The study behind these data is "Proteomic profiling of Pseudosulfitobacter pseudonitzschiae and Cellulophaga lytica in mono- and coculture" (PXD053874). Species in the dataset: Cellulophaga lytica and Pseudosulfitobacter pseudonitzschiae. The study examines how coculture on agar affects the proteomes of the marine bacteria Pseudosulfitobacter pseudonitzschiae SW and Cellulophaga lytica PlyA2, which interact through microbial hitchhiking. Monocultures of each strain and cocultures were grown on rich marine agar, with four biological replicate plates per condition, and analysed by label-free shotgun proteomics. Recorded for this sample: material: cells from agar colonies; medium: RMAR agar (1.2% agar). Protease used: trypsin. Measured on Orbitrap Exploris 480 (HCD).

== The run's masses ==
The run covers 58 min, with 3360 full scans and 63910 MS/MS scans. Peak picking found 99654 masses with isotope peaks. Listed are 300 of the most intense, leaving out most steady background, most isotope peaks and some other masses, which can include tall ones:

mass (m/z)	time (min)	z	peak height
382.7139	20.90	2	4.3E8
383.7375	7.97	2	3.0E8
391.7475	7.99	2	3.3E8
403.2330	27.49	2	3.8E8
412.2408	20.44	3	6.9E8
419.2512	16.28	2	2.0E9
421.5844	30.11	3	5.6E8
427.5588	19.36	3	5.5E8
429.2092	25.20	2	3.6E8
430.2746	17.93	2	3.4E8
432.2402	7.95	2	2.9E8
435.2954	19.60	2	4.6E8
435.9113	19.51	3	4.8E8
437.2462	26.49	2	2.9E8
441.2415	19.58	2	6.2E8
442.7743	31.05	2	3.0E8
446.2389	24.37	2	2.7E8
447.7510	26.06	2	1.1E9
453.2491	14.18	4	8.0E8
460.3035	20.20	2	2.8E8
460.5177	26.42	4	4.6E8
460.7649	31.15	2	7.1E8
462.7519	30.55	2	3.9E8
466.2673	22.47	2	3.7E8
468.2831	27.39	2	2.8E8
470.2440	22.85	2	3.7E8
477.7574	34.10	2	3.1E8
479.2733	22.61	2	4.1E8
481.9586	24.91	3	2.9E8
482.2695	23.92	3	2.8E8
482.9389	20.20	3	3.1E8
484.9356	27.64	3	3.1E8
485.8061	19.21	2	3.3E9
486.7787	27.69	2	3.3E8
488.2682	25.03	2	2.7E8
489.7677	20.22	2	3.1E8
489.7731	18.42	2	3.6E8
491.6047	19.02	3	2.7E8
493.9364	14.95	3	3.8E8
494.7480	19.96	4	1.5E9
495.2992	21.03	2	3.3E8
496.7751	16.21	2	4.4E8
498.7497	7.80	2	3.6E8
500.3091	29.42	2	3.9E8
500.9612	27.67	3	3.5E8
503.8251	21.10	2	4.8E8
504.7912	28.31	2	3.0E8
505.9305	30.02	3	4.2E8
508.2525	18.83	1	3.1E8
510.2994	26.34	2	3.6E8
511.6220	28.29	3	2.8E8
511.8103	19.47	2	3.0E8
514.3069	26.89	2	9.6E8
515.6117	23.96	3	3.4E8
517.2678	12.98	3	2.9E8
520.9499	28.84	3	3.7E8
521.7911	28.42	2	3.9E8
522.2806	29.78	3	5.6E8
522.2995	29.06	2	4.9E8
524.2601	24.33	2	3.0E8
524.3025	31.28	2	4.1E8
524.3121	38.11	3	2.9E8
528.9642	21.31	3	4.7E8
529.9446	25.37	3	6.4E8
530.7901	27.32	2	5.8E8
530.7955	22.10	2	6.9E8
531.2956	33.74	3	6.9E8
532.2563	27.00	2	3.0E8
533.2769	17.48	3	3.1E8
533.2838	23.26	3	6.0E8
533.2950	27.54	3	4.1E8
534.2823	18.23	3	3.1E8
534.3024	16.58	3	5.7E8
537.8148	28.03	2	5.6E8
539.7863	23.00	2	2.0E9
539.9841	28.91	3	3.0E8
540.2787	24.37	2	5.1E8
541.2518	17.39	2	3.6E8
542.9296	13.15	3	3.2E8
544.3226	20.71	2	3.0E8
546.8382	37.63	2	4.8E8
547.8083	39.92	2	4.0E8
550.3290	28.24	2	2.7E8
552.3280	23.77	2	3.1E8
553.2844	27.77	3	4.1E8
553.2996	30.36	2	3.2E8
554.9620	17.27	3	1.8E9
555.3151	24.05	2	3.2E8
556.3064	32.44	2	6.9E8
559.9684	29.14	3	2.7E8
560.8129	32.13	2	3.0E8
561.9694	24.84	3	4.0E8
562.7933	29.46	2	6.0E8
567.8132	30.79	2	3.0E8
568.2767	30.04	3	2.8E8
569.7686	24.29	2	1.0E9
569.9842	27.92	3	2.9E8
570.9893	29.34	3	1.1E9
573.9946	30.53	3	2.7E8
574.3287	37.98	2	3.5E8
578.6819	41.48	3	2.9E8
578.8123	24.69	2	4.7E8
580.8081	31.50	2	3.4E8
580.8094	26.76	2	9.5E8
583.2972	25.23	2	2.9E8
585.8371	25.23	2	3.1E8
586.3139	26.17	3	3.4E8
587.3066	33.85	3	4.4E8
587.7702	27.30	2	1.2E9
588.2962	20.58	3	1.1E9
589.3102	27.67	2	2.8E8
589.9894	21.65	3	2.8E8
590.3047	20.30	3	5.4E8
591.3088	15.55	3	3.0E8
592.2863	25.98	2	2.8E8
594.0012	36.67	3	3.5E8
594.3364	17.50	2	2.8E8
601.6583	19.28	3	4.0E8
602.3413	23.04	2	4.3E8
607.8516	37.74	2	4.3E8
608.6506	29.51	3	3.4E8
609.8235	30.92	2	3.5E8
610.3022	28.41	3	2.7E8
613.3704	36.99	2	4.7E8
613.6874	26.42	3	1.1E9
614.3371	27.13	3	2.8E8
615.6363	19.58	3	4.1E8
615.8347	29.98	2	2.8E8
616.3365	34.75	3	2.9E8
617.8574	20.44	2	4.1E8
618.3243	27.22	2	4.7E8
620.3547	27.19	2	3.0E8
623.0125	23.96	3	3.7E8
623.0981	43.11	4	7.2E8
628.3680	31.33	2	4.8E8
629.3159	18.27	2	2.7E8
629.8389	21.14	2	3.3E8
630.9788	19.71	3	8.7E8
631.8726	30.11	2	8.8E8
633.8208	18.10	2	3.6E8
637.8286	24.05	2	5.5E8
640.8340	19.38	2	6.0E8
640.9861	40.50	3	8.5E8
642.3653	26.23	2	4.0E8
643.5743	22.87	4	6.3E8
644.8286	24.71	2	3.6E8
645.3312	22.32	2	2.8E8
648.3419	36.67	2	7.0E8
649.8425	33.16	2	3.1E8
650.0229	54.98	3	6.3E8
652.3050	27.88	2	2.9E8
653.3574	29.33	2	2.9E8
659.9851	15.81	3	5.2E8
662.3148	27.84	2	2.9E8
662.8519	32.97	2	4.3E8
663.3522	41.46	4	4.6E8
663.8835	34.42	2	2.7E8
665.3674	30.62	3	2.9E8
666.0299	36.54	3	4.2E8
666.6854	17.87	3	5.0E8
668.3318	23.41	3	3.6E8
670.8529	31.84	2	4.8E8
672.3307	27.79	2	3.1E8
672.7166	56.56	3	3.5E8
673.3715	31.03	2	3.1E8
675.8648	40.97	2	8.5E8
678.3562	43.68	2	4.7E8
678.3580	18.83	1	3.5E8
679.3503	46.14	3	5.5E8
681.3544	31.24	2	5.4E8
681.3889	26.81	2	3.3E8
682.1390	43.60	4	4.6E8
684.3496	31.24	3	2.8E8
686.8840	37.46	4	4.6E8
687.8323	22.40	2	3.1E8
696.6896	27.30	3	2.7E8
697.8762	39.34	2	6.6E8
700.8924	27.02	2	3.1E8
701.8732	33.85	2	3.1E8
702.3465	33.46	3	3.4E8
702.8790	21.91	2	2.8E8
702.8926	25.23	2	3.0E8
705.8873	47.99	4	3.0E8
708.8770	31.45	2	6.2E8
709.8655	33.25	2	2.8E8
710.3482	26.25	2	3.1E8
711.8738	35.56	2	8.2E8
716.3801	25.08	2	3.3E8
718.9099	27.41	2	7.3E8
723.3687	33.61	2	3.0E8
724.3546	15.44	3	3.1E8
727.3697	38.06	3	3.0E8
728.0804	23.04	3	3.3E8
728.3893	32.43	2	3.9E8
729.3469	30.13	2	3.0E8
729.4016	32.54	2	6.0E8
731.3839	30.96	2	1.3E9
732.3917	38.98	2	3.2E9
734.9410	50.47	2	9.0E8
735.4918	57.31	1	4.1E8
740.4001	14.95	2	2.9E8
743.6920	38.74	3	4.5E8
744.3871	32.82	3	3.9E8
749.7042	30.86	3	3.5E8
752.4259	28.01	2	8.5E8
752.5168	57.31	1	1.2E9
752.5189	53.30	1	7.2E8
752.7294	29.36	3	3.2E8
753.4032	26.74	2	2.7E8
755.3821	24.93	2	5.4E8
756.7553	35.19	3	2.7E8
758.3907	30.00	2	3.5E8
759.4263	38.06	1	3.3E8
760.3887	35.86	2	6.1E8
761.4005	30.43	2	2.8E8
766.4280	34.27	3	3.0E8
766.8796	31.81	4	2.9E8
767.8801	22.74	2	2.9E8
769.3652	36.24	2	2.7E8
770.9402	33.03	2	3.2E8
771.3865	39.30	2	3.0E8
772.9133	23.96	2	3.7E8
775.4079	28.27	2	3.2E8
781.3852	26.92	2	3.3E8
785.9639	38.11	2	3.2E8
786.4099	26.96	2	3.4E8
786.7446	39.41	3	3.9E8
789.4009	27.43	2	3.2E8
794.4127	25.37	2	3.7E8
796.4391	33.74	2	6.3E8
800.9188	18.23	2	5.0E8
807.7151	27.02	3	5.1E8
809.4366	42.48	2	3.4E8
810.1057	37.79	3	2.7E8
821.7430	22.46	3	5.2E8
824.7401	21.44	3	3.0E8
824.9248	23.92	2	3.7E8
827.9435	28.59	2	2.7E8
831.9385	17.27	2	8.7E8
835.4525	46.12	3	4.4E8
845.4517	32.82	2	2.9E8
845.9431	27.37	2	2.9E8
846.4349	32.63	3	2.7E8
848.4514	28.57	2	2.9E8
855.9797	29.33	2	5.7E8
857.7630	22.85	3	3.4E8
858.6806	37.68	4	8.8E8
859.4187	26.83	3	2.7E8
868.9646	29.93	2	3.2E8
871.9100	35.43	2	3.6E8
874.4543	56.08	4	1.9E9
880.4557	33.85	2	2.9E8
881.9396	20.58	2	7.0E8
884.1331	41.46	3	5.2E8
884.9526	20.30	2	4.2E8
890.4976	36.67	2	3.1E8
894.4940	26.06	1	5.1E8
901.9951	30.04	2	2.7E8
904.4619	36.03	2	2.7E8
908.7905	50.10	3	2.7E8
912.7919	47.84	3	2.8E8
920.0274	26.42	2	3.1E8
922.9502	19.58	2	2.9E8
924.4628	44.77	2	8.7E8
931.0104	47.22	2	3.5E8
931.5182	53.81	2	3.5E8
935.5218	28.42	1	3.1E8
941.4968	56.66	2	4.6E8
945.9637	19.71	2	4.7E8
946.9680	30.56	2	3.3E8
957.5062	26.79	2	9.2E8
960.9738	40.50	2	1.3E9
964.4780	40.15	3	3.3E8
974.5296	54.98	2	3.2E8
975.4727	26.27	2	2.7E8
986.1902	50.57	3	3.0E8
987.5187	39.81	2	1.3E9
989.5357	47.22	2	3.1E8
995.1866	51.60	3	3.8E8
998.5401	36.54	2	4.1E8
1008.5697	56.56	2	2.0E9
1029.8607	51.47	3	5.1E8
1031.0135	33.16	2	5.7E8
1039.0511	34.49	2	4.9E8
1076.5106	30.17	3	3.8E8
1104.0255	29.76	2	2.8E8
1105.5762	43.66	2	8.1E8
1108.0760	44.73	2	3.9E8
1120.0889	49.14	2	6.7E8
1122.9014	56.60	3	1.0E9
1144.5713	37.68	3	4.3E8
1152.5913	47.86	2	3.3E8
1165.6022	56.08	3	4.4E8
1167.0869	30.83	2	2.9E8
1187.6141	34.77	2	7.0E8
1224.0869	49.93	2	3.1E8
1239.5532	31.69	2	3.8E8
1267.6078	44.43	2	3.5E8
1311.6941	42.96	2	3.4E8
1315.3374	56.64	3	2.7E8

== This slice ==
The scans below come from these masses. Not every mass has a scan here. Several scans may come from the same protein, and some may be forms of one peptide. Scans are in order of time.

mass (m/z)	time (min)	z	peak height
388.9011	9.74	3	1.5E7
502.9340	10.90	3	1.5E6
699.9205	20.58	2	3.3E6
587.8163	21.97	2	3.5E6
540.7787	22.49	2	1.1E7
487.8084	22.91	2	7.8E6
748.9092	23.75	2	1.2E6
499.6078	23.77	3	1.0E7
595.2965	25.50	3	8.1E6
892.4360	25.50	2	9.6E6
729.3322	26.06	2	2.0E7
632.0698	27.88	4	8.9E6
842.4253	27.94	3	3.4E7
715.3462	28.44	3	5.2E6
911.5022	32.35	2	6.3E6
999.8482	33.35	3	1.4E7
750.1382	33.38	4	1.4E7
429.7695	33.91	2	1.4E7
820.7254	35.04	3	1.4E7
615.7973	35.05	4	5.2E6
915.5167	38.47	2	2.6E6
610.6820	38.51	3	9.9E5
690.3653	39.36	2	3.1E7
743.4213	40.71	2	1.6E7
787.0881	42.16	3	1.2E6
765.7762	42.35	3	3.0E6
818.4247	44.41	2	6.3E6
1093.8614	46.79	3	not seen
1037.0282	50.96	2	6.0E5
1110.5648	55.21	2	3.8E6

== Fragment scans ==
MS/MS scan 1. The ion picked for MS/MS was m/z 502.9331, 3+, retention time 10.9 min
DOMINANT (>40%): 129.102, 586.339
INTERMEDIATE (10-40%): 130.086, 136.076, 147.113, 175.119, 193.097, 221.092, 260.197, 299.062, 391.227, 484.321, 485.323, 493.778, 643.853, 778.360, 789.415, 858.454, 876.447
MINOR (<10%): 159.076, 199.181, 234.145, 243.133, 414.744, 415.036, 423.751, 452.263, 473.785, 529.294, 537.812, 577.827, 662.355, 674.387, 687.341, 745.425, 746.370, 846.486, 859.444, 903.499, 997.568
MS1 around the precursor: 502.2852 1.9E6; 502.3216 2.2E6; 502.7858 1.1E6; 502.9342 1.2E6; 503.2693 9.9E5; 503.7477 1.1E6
Rank 1: GYDPQYGARPVKR
How sure: 90%
Annotation: 136.076 imm. Y, 175.119 y1, 193.097 a2, 221.092 b2, 391.227 y10+++, 473.785 y8++, 529.294 y9-NH3++, 537.812 y9++, 577.827 y10-NH3++, 586.339 y10++, 643.853 y11++

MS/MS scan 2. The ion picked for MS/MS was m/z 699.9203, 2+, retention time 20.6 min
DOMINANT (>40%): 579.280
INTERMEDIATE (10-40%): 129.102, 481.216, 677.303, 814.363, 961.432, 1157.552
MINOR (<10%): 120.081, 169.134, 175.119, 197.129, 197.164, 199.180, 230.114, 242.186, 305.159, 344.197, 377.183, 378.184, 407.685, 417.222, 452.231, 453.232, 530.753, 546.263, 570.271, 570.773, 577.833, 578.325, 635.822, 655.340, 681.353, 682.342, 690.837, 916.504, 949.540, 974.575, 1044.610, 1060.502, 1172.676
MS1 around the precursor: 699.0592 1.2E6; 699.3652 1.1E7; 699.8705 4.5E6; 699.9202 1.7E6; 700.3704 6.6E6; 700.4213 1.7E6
Rank 1: IIQKEVLNNLSK
How sure: 90%
Annotation: 129.102 y1-H2O, 199.180 a2, 577.833 y10-H2O++, 578.325 y10-NH3++, 916.504 y8, 1044.610 y9, 1172.676 y10
Likely co-fragmented peptide: KIPVFHMEAGNR, 2+, precursor 699.87. Ions: 175.119 y1, 242.186 b2, 417.222 y4, 546.263 y5, 677.303 y6, 814.363 y7, 961.432 y8, 1060.502 y9, 1157.552 y10

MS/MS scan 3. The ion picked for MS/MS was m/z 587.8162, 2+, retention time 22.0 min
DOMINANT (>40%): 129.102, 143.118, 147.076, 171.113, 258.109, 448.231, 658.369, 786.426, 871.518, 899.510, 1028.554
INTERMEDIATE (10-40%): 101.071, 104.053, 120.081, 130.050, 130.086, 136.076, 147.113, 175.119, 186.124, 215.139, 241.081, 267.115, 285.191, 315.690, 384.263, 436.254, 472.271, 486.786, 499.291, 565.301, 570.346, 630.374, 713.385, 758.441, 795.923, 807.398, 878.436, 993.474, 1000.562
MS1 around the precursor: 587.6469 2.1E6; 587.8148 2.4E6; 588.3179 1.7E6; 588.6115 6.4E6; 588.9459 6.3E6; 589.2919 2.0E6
Rank 1: RYQPIQIEQ
How sure: 99%
Annotation: 101.071 imm. Q, 130.050 y1-NH3, 136.076 imm. Y, 147.076 y1, 258.109 y2-H2O, 448.231 b3, 630.374 a5, 658.369 b5, 786.426 b6, 871.518 a7, 899.510 b7, 1000.562 a8, 1028.554 b8
Likely co-fragmented peptide: AVVGKVDVDANQEFAAK, 3+, precursor 587.65. Ions: 147.113 y1, 171.113 b2, 436.254 y4, 565.301 y5, 807.398 y7, 878.436 y8

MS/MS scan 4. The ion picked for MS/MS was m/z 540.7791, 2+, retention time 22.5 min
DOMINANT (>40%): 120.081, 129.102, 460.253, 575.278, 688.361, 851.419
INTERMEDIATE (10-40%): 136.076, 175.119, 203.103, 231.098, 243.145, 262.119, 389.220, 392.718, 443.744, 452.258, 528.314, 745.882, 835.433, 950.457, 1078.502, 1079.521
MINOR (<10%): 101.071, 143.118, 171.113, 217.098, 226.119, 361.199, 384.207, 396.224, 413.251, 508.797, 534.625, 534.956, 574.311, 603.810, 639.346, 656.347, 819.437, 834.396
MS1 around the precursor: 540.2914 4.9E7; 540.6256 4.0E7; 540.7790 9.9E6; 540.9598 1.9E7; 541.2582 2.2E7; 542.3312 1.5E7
Rank 1: FNYQPLNGK
How sure: 50%
Annotation: 101.071 imm. Q, 120.081 imm. F, 129.102 y1-H2O, 136.076 imm. Y, 262.119 b2, 528.314 y5, 639.346 y6-NH3, 819.437 y7
Likely co-fragmented peptide: KAVNKQDFLDAVDR, 3+, precursor 540.29. Ions: 175.119 y1, 413.251 b4, 460.253 y4, 575.278 y5, 688.361 y6, 835.433 y7, 950.457 y8

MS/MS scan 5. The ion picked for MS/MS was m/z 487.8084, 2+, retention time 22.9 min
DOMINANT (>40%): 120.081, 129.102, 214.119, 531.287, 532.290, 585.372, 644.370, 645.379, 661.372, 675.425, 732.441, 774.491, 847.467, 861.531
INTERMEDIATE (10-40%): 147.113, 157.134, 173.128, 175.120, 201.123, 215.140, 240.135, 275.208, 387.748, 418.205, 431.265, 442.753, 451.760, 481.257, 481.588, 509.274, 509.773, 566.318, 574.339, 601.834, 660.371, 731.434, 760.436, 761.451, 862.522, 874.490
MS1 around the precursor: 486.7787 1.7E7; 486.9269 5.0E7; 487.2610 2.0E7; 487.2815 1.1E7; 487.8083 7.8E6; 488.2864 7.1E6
Rank 1: unassigned

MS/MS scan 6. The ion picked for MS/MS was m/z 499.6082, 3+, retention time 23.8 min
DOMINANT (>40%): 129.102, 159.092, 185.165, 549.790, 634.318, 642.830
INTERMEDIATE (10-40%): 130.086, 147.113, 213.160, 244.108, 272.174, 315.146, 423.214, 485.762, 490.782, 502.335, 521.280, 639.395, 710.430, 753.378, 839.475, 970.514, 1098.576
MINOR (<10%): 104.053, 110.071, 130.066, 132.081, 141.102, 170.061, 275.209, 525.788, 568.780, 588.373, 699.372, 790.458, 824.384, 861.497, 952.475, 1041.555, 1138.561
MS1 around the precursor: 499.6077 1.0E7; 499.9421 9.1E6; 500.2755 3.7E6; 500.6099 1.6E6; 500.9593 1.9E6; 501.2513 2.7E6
Rank 1: VLWGAMEAHGGLKK
How sure: 99%
Annotation: 104.053 imm. M, 110.071 imm. H, 129.102 y1-H2O, 130.086 y1-NH3, 147.113 y1, 159.092 imm. W, 185.165 a2, 213.160 b2, 244.108 internal WG, 275.209 y2, 315.146 internal WGA, 485.762 y9++, 502.335 y5, 521.280 y10++, 549.790 y11++, 634.318 y12-NH3++, 639.395 y6, 642.830 y12++, 699.372 y13++, 710.430 y7, 839.475 y8, 970.514 y9, 1041.555 y10, 1098.576 y11

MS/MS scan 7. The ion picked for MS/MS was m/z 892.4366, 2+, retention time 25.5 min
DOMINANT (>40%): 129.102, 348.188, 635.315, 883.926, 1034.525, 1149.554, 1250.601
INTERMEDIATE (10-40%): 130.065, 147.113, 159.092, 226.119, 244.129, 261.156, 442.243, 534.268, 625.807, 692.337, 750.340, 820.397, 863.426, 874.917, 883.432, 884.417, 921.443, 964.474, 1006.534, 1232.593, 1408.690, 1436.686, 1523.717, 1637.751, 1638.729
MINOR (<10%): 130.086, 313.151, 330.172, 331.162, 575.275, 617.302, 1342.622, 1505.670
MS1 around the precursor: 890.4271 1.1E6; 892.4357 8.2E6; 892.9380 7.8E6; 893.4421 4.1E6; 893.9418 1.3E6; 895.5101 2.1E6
Rank 1: GIRDSYQTIDTWSNK
How sure: 99%
Annotation: 129.102 y1-H2O, 130.086 y1-NH3, 147.113 y1, 159.092 imm. W, 244.129 y2-NH3, 261.156 y2, 331.162 y3-NH3, 348.188 y3, 442.243 b4, 534.268 y4, 575.275 b10++, 617.302 y5-H2O, 625.807 b11++, 635.315 y5, 692.337 b6, 750.340 y6, 820.397 b7, 863.426 y7, 883.432 precursor-H2O++, 883.926 precursor-NH3++, 921.443 b8, 964.474 y8, 1006.534 a9, 1034.525 b9, 1149.554 b10, 1232.593 b11-H2O, 1250.601 b11, 1342.622 y11, 1408.690 a12, 1436.686 b12, 1523.717 b13, 1637.751 b14

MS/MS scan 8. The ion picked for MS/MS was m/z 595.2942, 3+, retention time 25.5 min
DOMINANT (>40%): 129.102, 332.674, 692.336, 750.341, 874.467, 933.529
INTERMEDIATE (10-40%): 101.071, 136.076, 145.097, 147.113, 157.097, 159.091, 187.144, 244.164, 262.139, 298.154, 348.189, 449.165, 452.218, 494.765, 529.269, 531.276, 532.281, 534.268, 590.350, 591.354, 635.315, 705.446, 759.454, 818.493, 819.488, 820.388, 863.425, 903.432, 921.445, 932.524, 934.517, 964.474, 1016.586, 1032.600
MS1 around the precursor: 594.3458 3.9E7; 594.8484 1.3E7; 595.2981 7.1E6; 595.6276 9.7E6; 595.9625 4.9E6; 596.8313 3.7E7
Same neutral mass as scan 7, in a different charge state and at about the same time. The peaks in common include that scan's b8, y1, y3, y4, y5, y6, y7 and y8.
Rank 1: GIRDSYQTIDTWSNK
How sure: 99%
Annotation: 101.071 imm. Q, 129.102 y1-H2O, 136.076 imm. Y, 147.113 y1, 159.091 imm. W, 348.189 y3, 452.218 b8-H2O++, 529.269 b5, 534.268 y4, 635.315 y5, 692.336 b6, 750.341 y6, 820.388 b7, 863.425 y7, 903.432 b8-H2O, 921.445 b8, 964.474 y8

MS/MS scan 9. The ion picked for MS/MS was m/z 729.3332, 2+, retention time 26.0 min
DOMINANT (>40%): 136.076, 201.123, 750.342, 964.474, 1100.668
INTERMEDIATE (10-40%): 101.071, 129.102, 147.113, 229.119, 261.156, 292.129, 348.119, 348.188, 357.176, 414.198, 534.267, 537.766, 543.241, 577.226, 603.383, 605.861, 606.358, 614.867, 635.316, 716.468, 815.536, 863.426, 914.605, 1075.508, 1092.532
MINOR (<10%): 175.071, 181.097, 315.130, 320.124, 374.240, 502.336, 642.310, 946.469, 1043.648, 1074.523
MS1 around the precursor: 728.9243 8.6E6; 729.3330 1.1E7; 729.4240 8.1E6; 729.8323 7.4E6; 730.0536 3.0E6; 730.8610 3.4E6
Compared with scan 7, this peptide measures about 326.21 Da lighter. Shared peaks include that scan's y1, y2, y3, y4, y5, y6, y7 and y8.
Rank 1: DSYQTIDTWSNK
How sure: 99%
Annotation: 101.071 imm. Q, 129.102 y1-H2O, 136.076 imm. Y, 147.113 y1, 175.071 a2, 261.156 y2, 292.129 internal YQ, 348.119 b3-H2O, 348.188 y3, 534.267 y4, 537.766 y9-H2O++, 577.226 b5-H2O, 635.316 y5, 750.342 y6, 863.426 y7, 946.469 y8-H2O, 964.474 y8, 1074.523 y9-H2O, 1075.508 y9-NH3, 1092.532 y9
Likely co-fragmented peptide: DLQGEVVITKLNK, 2+, precursor 728.92. Ions: 229.119 b2, 357.176 b3, 374.240 y3, 414.198 b4, 502.336 y4, 543.241 b5, 603.383 y5, 642.310 b6, 716.468 y6, 815.536 y7, 914.605 y8, 1043.648 y9, 1100.668 y10

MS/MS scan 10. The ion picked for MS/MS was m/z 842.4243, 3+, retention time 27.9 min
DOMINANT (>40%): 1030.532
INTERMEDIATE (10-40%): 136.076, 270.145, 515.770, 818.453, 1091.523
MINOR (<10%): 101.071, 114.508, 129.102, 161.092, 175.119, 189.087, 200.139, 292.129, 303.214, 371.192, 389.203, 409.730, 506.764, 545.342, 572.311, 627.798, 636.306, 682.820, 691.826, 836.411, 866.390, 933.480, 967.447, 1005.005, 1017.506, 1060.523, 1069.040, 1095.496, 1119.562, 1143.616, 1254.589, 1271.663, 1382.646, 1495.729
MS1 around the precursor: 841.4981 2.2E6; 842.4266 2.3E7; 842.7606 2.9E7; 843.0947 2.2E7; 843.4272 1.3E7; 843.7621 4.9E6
Rank 1: STVTQTEKSEYQIPDSWIEKR
How sure: 99%
Annotation: 101.071 imm. Q, 136.076 imm. Y, 161.092 a2, 175.119 y1, 189.087 b2, 270.145 b3-H2O, 292.129 internal YQ, 303.214 y2, 371.192 b4-H2O, 389.203 b4, 409.730 y6++, 506.764 y8-H2O++, 515.770 y8++, 545.342 y4, 572.311 y9++, 627.798 b11++, 682.820 b12-H2O++, 691.826 b12++, 818.453 y6, 933.480 y7, 1005.005 y16++, 1030.532 y8, 1060.523 y17-NH3++, 1069.040 y17++, 1091.523 b10, 1119.562 y18++, 1143.616 y9, 1254.589 b11, 1382.646 b12, 1495.729 b13

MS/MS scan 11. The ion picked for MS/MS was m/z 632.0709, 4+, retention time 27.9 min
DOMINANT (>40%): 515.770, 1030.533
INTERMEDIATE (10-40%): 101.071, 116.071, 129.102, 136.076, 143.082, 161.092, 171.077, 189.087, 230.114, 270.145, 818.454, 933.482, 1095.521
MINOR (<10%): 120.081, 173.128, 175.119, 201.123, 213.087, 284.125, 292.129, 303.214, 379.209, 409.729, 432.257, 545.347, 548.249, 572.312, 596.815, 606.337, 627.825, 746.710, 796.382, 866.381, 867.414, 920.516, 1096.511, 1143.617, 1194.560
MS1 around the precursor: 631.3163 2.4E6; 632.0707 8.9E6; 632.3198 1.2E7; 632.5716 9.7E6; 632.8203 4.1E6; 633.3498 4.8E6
The same neutral mass as scan 10, in a different charge state and at about the same time. Shared peaks include that scan's y4, y6, y6++, y7, y8, y8++, y9 and y9++.
Rank 1: STVTQTEKSEYQIPDSWIEKR
How sure: 99%
Annotation: 101.071 imm. Q, 136.076 imm. Y, 161.092 a2, 171.077 b2-H2O, 173.128 internal TV-CO, 175.119 y1, 189.087 b2, 201.123 internal TV, 213.087 internal PD, 230.114 internal TQ, 270.145 b3-H2O, 292.129 internal YQ, 303.214 y2, 409.729 y6++, 432.257 y3, 515.770 y8++, 545.347 y4, 572.312 y9++, 627.825 y10-NH3++, 746.710 y18+++, 818.454 y6, 933.482 y7, 1030.533 y8, 1143.617 y9

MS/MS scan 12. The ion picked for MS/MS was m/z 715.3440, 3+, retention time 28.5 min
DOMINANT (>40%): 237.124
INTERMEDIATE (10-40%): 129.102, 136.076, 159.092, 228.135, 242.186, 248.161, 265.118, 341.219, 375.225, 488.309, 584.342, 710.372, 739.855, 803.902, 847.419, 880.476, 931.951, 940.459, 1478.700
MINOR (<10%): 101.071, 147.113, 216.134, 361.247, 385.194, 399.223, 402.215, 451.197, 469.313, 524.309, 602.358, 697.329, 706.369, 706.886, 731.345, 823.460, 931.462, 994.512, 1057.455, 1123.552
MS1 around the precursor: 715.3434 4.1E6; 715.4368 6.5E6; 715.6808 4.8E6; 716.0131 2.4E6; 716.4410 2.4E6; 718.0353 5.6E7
Rank 1: TYWSKPEEENGLGEYITK
How sure: 99%
Annotation: 129.102 y1-H2O, 136.076 imm. Y, 147.113 y1, 159.092 imm. W, 216.134 internal SK, 228.135 internal GLG, 237.124 a2, 248.161 y2, 265.118 b2, 361.247 y3, 402.215 internal WSK, 451.197 b3, 524.309 y4, 710.372 y6, 731.345 y13-NH3++, 739.855 y13++, 803.902 y14++, 823.460 y7, 847.419 y15++, 880.476 y8, 931.951 y16-NH3++, 940.459 y16++, 1478.700 y13

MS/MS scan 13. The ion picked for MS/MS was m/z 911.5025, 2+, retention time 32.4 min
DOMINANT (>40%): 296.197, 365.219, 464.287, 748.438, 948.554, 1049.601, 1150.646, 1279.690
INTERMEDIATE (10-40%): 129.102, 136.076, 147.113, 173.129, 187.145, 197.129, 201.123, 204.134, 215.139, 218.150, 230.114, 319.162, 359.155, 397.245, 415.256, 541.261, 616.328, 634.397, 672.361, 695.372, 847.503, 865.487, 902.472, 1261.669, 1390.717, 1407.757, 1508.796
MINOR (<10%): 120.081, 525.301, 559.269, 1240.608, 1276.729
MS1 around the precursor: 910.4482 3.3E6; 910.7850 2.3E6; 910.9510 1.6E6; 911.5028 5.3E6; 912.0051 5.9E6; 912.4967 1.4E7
Rank 1: ITVTQETTTVNGIVFAK
How sure: 99%
Annotation: 120.081 imm. F, 129.102 y1-H2O, 147.113 y1, 187.145 a2, 197.129 b2-H2O, 201.123 y2-NH3, 215.139 b2, 218.150 y2, 230.114 internal TQ, 296.197 b3-H2O, 359.155 internal TQE, 365.219 y3, 397.245 b4-H2O, 415.256 b4, 464.287 y4, 525.301 y10++, 634.397 y6, 672.361 b6, 695.372 y13-H2O++, 748.438 y7, 847.503 y8, 948.554 y9, 1049.601 y10, 1150.646 y11, 1261.669 y12-H2O, 1279.690 y12, 1390.717 y13-NH3, 1407.757 y13, 1508.796 y14

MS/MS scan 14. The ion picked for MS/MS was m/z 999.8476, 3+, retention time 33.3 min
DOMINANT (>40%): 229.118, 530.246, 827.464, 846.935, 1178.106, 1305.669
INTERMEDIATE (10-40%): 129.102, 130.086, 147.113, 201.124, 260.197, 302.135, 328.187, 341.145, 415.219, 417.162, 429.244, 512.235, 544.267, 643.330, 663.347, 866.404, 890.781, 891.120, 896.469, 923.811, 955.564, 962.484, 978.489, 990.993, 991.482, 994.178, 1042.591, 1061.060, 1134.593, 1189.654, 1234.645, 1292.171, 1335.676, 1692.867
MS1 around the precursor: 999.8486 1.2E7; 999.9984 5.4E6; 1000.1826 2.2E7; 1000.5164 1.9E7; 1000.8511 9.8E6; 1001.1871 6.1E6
Rank 1: IDVSDISFSNKVPENYFSKPNGAEVLK
How sure: 99%
Annotation: 129.102 y1-H2O, 130.086 y1-NH3, 147.113 y1, 201.124 a2, 229.118 b2, 260.197 y2, 302.135 internal DVS, 328.187 b3, 341.145 internal PEN, 415.219 b4, 417.162 internal DVSD, 429.244 internal SNKV, 512.235 b5-H2O, 530.246 b5, 643.330 b6, 827.464 y8, 846.935 y15++, 890.781 y24+++, 891.120 y24+++ 13C, 896.469 y16++, 923.811 y25+++, 955.564 y9, 994.178 precursor-NH3+++, 1042.591 y10, 1061.060 y19++, 1134.593 y20++, 1178.106 y21++, 1189.654 y11, 1234.645 y22++, 1292.171 y23++, 1305.669 b12, 1335.676 y24++, 1692.867 y15

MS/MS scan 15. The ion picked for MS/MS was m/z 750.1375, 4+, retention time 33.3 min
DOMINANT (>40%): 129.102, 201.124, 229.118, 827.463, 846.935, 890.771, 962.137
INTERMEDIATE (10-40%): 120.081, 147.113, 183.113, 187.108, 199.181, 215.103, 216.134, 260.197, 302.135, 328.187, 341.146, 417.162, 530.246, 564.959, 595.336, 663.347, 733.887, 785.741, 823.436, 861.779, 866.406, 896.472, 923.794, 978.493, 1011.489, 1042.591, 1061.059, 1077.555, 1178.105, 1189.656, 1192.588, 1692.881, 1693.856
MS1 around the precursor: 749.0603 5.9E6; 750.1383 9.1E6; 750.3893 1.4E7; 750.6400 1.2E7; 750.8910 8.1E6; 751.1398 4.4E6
Same neutral mass as scan 14, in a different charge state and at about the same time. Shared peaks include scan 14's y8, y10, y11, y15, y15++, y16++, y19++ and y21++.
Rank 1: IDVSDISFSNKVPENYFSKPNGAEVLK
How sure: 99%
Annotation: 120.081 imm. F, 129.102 y1-H2O, 147.113 y1, 187.108 internal VS, 201.124 a2, 215.103 internal DV, 216.134 internal SK, 229.118 b2, 260.197 y2, 302.135 internal DVS, 328.187 b3, 341.146 internal PEN, 417.162 internal DVSD, 530.246 b5, 564.959 y15+++, 595.336 y11++, 733.887 y13++, 785.741 y21+++, 823.436 y22+++, 827.463 y8, 846.935 y15++, 861.779 y23+++, 896.472 y16++, 1042.591 y10, 1061.059 y19++, 1178.105 y21++, 1189.656 y11, 1692.881 y15

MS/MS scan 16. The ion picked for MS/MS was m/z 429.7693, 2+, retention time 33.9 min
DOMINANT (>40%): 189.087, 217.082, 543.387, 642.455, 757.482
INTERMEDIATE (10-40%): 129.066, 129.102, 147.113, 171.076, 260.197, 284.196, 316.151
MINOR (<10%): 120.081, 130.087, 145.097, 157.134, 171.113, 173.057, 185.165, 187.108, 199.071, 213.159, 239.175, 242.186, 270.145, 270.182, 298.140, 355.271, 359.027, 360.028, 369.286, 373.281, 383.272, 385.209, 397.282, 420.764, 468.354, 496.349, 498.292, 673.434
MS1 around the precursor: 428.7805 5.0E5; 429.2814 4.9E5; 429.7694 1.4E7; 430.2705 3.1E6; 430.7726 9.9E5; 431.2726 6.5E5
Rank 1: TDVLGLLK
How sure: 99%
Annotation: 129.102 y1-H2O, 130.087 y1-NH3, 147.113 y1, 171.113 internal LG, 185.165 internal VL-CO, 189.087 a2, 199.071 b2-H2O, 213.159 internal VL, 217.082 b2, 242.186 y2-H2O, 260.197 y2, 270.182 internal VLG, 284.196 internal LGL, 298.140 b3-H2O, 316.151 b3, 355.271 y3-H2O, 373.281 y3, 385.209 internal DVLG, 397.282 internal LGLL, 420.764 precursor-H2O++, 543.387 y5, 642.455 y6, 757.482 y7

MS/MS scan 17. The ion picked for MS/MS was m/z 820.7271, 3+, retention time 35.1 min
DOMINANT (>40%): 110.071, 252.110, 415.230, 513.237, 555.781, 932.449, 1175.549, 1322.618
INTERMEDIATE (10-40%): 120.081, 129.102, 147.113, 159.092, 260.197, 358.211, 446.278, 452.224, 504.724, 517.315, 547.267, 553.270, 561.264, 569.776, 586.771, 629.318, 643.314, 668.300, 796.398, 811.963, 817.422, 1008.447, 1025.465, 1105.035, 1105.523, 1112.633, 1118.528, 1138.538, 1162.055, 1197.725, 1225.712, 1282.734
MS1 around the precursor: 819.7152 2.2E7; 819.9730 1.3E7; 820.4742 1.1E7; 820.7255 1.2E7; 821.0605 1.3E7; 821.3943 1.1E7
Rank 1: HNSITDKNDIFGWDGNEAWIK
How sure: 99%
Annotation: 110.071 imm. H, 120.081 imm. F, 129.102 y1-H2O, 147.113 y1, 159.092 imm. W, 252.110 b2, 260.197 y2, 446.278 y3, 452.224 b4, 504.724 b9-NH3++, 513.237 b9++, 517.315 y4, 553.270 b5, 561.264 b10-NH3++, 569.776 b10++, 643.314 b11++, 668.300 b6, 796.398 b7, 817.422 y7, 932.449 y8, 1008.447 b9-NH3, 1025.465 b9, 1105.035 y19++, 1118.528 y9, 1162.055 y20++, 1175.549 y10, 1322.618 y11

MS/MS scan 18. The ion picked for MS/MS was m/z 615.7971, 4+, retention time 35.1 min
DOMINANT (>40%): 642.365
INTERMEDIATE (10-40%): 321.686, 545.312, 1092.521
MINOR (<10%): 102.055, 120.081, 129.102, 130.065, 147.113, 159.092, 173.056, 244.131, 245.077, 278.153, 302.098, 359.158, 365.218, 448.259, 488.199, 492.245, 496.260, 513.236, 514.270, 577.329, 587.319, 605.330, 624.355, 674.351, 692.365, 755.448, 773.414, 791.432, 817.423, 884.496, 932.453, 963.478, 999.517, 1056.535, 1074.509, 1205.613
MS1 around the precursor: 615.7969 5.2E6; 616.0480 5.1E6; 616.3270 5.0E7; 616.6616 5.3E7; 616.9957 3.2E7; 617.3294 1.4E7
Same neutral mass as scan 17, at another charge and at about the same time. Recurring here: that scan's b9++, y1, y7 and y8.
Rank 1: HNSITDKNDIFGWDGNEAWIK
How sure: 60%
Annotation: 102.055 imm. E, 120.081 imm. F, 129.102 y1-H2O, 147.113 y1, 159.092 imm. W, 513.236 b9++, 817.423 y7, 932.453 y8
Likely co-fragmented peptide: DKFTISVGDELPPGIMK, 3+, precursor 616.33. Ions: 244.131 b2, 278.153 y2, 448.259 y4, 492.245 b4, 545.312 y5, 605.330 b5, 642.365 y6, 692.365 b6, 755.448 y7, 791.432 b7, 884.496 y8, 963.478 b9, 999.517 y9, 1056.535 y10, 1092.521 b10

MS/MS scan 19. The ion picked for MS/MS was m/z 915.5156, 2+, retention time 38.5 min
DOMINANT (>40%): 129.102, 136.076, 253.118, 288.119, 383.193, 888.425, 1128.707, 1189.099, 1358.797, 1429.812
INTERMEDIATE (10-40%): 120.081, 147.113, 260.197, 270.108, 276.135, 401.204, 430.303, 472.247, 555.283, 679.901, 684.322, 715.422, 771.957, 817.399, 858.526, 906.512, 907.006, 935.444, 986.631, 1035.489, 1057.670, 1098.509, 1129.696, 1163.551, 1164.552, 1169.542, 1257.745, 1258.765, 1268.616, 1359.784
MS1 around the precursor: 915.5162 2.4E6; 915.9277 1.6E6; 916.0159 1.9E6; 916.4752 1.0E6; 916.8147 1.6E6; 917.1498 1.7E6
Rank 1: DATIATEAAKTDVLGLLK
How sure: 99%
Annotation: 129.102 y1-H2O, 147.113 y1, 260.197 y2, 270.108 b3-H2O, 288.119 b3, 383.193 b4-H2O, 401.204 b4, 430.303 y4, 472.247 b5, 555.283 b6-H2O, 679.901 y13++, 684.322 b7-H2O, 715.422 y14++, 771.957 y15++, 858.526 y8, 906.512 precursor-H2O++, 907.006 precursor-NH3++, 986.631 y9, 1057.670 y10, 1128.707 y11, 1257.745 y12, 1358.797 y13, 1429.812 y14

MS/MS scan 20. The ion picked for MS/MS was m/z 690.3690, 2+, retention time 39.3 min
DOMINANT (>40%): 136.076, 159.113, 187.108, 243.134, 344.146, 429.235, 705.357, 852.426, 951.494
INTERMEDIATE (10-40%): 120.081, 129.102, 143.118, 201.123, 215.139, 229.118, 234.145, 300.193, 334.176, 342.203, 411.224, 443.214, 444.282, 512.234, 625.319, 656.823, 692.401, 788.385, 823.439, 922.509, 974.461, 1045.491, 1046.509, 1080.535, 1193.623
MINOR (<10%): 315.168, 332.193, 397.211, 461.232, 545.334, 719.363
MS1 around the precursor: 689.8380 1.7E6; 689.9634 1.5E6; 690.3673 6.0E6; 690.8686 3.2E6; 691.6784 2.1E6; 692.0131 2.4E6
Rank 1: IDDIVMFTPLSK isolated at M+1
How sure: 99%
Annotation: 120.081 imm. F, 129.102 y1-H2O, 201.123 a2, 229.118 b2, 234.145 y2, 344.146 b3, 443.214 internal DDIV, 444.282 y4, 545.334 y5, 692.401 y6, 823.439 y7, 922.509 y8

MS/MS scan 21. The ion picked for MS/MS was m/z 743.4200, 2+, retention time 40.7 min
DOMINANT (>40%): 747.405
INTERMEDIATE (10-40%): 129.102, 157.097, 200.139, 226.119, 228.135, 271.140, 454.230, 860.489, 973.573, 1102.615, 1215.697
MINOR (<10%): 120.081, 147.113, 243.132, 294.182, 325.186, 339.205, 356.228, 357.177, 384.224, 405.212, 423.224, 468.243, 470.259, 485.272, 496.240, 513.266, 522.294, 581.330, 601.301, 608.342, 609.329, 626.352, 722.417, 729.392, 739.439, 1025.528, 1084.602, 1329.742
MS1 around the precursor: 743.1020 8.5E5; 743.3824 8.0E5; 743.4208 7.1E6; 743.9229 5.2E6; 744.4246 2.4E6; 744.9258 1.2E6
Rank 1: GVNLELLPQVEFK
How sure: 99%
Annotation: 120.081 imm. F, 129.102 a2, 147.113 y1, 157.097 b2, 200.139 internal NL-CO, 226.119 internal PQ, 228.135 internal NL, 243.132 internal LE, 271.140 b3, 294.182 y2, 325.186 internal PQV, 339.205 internal LPQ, 356.228 a4, 357.177 internal NLE, 384.224 b4, 405.212 y3-H2O, 423.224 y3, 454.230 internal PQVE, 470.259 internal NLEL, 485.272 a5, 496.240 b5-NH3, 513.266 b5, 522.294 y4, 601.301 internal PQVEF, 609.329 b6-NH3, 626.352 b6, 729.392 y6-H2O, 739.439 b7, 747.405 y6, 860.489 y7, 973.573 y8, 1084.602 y9-H2O, 1102.615 y9, 1215.697 y10, 1329.742 y11

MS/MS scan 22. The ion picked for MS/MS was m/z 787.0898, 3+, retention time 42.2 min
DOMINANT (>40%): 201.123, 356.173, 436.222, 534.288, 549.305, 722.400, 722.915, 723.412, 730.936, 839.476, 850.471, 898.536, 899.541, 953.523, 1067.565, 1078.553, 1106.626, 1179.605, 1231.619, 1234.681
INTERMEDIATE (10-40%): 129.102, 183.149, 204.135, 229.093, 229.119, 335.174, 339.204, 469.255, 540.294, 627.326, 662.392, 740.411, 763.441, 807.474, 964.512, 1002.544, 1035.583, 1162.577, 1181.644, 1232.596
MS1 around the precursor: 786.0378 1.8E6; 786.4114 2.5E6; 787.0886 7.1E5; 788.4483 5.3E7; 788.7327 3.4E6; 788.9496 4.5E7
Rank 1: AFHLASLVNNLTNNSTIITMGK
How sure: 99%
Annotation: 129.102 y1-H2O, 201.123 internal SL, 204.135 y2, 229.093 internal NN, 335.174 y3, 356.173 b3, 436.222 y4, 469.255 b4, 534.288 b10++, 540.294 b5, 549.305 y5, 627.326 b6, 662.392 y6, 722.400 b7-H2O, 740.411 b7, 763.441 y7, 839.476 b8, 850.471 y8, 953.523 b9, 964.512 y9, 1002.544 y19++, 1067.565 b10, 1078.553 y10, 1162.577 y11-NH3, 1179.605 y11
Likely co-fragmented peptide: GAPIQADLSATFLLR, 2+, precursor 786.94. Ions: 339.204 b4, 807.474 y7, 1035.583 y9, 1106.626 y10, 1234.681 y11

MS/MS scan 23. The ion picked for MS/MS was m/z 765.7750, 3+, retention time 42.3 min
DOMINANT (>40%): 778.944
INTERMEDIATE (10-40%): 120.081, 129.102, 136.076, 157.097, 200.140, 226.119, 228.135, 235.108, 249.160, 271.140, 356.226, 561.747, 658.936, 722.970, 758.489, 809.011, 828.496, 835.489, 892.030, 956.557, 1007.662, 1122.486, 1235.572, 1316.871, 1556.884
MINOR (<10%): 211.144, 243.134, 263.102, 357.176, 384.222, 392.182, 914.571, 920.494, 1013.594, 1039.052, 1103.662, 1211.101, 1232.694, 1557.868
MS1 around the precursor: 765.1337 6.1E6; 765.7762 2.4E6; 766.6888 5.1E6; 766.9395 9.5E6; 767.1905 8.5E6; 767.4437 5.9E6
Compared with scan 21, the neutral mass is about 809.48 Da heavier. Shared peaks include that scan's b2, b3 and b4. Shifted by that mass: scan 21's y2 to 1103.662 (y10 here), y3 to 1232.694 (y11 here), y6 to 1556.884 (y14 here).
Rank 1: GVNLELLPQVEFKGALQNVVK
How sure: 90%
Annotation: 120.081 imm. F, 129.102 a2, 157.097 b2, 200.140 internal NL-CO, 211.144 internal LP, 226.119 internal PQ, 228.135 internal NL, 243.134 internal LE, 271.140 b3, 357.176 internal NLE, 384.222 b4, 778.944 y14++, 828.496 y8, 835.489 y15++, 892.030 y16++, 956.557 y17++, 1103.662 y10, 1232.694 y11, 1556.884 y14

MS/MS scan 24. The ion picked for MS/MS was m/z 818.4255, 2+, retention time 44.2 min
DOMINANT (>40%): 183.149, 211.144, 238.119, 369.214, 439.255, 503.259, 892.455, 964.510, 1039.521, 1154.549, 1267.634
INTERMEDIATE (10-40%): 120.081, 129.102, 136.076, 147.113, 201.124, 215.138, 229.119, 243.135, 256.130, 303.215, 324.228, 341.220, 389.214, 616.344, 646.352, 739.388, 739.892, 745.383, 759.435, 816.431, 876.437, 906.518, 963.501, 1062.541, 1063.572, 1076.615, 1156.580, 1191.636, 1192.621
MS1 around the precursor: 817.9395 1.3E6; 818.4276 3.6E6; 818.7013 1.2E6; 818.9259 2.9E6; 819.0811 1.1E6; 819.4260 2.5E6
Rank 1: ASPIIDFFEINNQK
How sure: 99%
Annotation: 120.081 imm. F, 129.102 y1-H2O, 147.113 y1, 183.149 internal PI-CO, 201.124 internal ID-CO, 211.144 internal PI, 215.138 internal EI-CO, 229.119 internal ID, 238.119 b3-H2O, 243.135 internal EI, 256.130 b3, 324.228 internal PII, 341.220 a4, 369.214 b4, 389.214 y3, 439.255 internal PIID, 503.259 y4, 616.344 y5, 739.388 y12++, 739.892 y12++ 13C, 745.383 y6, 892.455 y7, 1039.521 y8, 1154.549 y9, 1267.634 y10

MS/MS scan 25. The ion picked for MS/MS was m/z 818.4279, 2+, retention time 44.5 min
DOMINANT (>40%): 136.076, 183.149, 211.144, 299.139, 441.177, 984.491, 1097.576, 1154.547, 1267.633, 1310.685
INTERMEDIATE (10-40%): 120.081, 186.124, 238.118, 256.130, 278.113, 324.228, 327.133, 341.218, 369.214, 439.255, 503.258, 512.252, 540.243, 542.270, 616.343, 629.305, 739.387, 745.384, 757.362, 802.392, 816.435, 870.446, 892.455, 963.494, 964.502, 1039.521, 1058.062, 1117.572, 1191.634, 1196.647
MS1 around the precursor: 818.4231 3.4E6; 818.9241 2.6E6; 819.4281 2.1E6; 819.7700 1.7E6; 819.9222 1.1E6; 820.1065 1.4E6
The same precursor as scan 24 and at about the same time. Shared peaks include that scan's y4, y5, y6, y7, y8, y9, y10 and y12++.
Rank 1: ASPIIDFFEINNQK
How sure: 99%
Annotation: 120.081 imm. F, 238.118 b3-H2O, 256.130 b3, 324.228 internal PII, 341.218 a4, 369.214 b4, 439.255 internal PIID, 503.258 y4, 616.343 y5, 739.387 y12++, 745.384 y6, 892.455 y7, 1039.521 y8, 1154.547 y9, 1267.633 y10
Likely co-fragmented peptide: YYNVLNLQSYFGR, 2+, precursor 818.91. Ions: 327.133 b2, 441.177 b3, 540.243 b4, 542.270 y4, 629.305 y5, 757.362 y6, 870.446 y7, 984.491 y8, 1097.576 y9, 1196.647 y10, 1310.685 y11

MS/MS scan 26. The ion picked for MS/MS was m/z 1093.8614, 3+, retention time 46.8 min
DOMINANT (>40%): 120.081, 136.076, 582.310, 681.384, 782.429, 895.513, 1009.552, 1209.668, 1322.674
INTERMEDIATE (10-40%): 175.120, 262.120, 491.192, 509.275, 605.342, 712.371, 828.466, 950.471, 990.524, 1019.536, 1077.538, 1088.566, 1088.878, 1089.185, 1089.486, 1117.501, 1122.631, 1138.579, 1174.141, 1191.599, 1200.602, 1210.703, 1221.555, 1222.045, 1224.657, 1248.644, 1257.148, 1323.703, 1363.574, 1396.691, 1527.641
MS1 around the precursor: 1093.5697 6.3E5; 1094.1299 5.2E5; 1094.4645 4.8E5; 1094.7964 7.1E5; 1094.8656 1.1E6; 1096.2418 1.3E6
Rank 1: no peptide assigned

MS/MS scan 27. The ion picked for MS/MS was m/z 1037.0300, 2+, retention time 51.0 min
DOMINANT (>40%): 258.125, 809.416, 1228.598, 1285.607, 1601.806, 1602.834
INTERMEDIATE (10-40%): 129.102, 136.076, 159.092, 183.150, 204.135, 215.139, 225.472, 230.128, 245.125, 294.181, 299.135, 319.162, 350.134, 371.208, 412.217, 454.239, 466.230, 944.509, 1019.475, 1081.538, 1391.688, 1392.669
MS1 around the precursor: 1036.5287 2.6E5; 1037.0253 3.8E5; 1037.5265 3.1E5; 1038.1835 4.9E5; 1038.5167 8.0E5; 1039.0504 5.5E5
Rank 1: WALTPIYFSGQPFVFDGK
How sure: 99%
Annotation: 129.102 y1-H2O, 136.076 imm. Y, 159.092 imm. W, 204.135 y2, 215.139 internal LT, 230.128 a2, 258.125 b2, 319.162 y3, 371.208 b3, 466.230 y4, 809.416 y7, 1081.538 y10, 1228.598 y11, 1601.806 y14

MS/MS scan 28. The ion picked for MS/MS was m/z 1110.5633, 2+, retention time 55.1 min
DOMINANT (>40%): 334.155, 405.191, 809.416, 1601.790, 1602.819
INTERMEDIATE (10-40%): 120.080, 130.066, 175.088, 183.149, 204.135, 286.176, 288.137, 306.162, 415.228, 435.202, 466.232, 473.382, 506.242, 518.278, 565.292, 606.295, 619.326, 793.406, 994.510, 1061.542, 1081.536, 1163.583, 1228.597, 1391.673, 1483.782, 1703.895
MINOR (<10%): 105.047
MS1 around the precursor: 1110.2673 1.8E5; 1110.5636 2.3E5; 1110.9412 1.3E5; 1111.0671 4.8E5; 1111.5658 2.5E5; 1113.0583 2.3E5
Relative to scan 27, this peptide measures about 147.07 Da heavier. The peaks in common include scan 27's y2, y4, y7, y10, y11 and y14. Shifted by that mass: scan 27's b2 to 405.191 (b3 here), b3 to 518.278 (b4 here).
Rank 1: FWALTPIYFSGQPFVFDGK
How sure: 99%
Annotation: 120.080 imm. F, 204.135 y2, 286.176 internal ALT, 306.162 a2, 334.155 b2, 405.191 b3, 466.232 y4, 518.278 b4, 565.292 y5, 606.295 y11-NH3++, 619.326 b5, 809.416 y7, 994.510 y9, 1081.536 y10, 1228.597 y11, 1391.673 y12, 1601.790 y14

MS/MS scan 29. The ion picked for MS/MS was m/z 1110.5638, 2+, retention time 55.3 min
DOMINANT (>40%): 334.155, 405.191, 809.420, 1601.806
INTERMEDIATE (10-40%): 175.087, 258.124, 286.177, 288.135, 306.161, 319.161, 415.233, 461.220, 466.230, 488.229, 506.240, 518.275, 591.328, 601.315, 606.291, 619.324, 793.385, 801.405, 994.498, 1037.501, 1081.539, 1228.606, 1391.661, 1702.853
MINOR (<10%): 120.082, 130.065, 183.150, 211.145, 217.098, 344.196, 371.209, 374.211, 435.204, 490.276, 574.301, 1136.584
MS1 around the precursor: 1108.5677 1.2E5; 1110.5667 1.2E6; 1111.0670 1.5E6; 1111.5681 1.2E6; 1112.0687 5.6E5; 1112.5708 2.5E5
The same precursor as scan 28 and at about the same time. Recurring here: scan 28's b5, y4, y7, y9, y10, y11, y12 and y14.
Rank 1: FWALTPIYFSGQPFVFDGK
How sure: 99%
Annotation: 120.082 imm. F, 183.150 internal PI-CO, 211.145 internal PI, 258.124 internal WA, 286.177 internal ALT, 306.161 a2, 319.161 y3, 334.155 b2, 344.196 internal PFV, 371.209 internal WAL, 405.191 b3, 466.230 y4, 518.275 b4, 591.328 a5, 601.315 b5-H2O, 606.291 y11-NH3++, 619.324 b5, 801.405 y14++, 809.420 y7, 994.498 y9, 1081.539 y10, 1228.606 y11, 1391.661 y12, 1601.806 y14, 1702.853 y15

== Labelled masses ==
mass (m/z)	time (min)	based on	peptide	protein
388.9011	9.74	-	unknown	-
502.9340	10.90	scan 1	GYDPQYGARPVKR	clpB
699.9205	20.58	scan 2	IIQKEVLNNLSK	clpB
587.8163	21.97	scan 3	RYQPIQIEQ	Lipocalin-like domain-containing protein (F0RH59)
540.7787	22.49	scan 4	FNYQPLNGK (uncertain)	Lipoprotein (F0RGA0), if the peptide is right
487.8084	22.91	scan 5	unknown	-
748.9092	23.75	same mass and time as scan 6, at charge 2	VLWGAMEAHGGLKK	Lipoprotein (F0RGA0)
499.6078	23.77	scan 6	VLWGAMEAHGGLKK	Lipoprotein (F0RGA0)
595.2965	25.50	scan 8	GIRDSYQTIDTWSNK	Lipoprotein (F0RGA0)
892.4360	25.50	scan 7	GIRDSYQTIDTWSNK	Lipoprotein (F0RGA0)
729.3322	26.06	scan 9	DSYQTIDTWSNK	Lipoprotein (F0RGA0)
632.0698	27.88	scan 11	STVTQTEKSEYQIPDSWIEKR	Lipoprotein (F0RGA0)
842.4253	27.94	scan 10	STVTQTEKSEYQIPDSWIEKR	Lipoprotein (F0RGA0)
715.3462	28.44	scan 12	TYWSKPEEENGLGEYITK	Lipoprotein (F0RGA0)
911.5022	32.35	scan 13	ITVTQETTTVNGIVFAK	Lipoprotein (F0RGA0)
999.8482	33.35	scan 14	IDVSDISFSNKVPENYFSKPNGAEVLK	Lipoprotein (F0RGA0)
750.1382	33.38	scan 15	IDVSDISFSNKVPENYFSKPNGAEVLK	Lipoprotein (F0RGA0)
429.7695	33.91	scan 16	TDVLGLLK	clpB
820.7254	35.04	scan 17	HNSITDKNDIFGWDGNEAWIK	Lipoprotein (F0RGA0)
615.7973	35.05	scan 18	HNSITDKNDIFGWDGNEAWIK (uncertain)	Lipoprotein (F0RGA0), if the peptide is right
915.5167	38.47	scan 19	DATIATEAAKTDVLGLLK	clpB
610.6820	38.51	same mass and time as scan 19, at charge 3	DATIATEAAKTDVLGLLK	clpB
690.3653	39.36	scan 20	IDDIVMFTPLSK isolated at M+1	clpB
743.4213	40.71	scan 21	GVNLELLPQVEFK	Lipoprotein (F0RGA0)
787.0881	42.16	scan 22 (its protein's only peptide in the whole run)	AFHLASLVNNLTNNSTIITMGK	FAD-dependent pyridine nucleotide-disulfide oxidoreductase (F0RDM1) (rests on one peptide)
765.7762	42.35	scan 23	GVNLELLPQVEFKGALQNVVK	Lipoprotein (F0RGA0)
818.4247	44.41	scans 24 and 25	ASPIIDFFEINNQK	Lipocalin-like domain-containing protein (F0RH59)
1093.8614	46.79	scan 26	unknown	-
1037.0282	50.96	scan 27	WALTPIYFSGQPFVFDGK	Lipoprotein (F0RGA0)
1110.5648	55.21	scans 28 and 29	FWALTPIYFSGQPFVFDGK	Lipoprotein (F0RGA0)

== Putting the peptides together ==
- Scans 1, 2, 16, 19 and 20: 5 peptides of Chaperone protein ClpB (clpB, F0R9X4). These scans cover residues 732-749, 760-771 and 810-834 of its 862 residues.
- Scans 3, 24 and 25: 2 peptides of Lipocalin-like domain-containing protein (Celly_0262, F0RH59). These scans cover residues 51-64 and 133-141 of its 141 residues.
- Scans 6, 7, 8, 9, 10, 11, 12, 13, 14, 15, 17, 21, 23, 27, 28 and 29: 12 peptides of Lipoprotein (Celly_2271, F0RGA0). These scans cover residues 30-50, 66-79, 99-113, 116-136, 149-188, 237-253 and 257-301 of its 301 residues. Scans 4 and 18 may belong here too.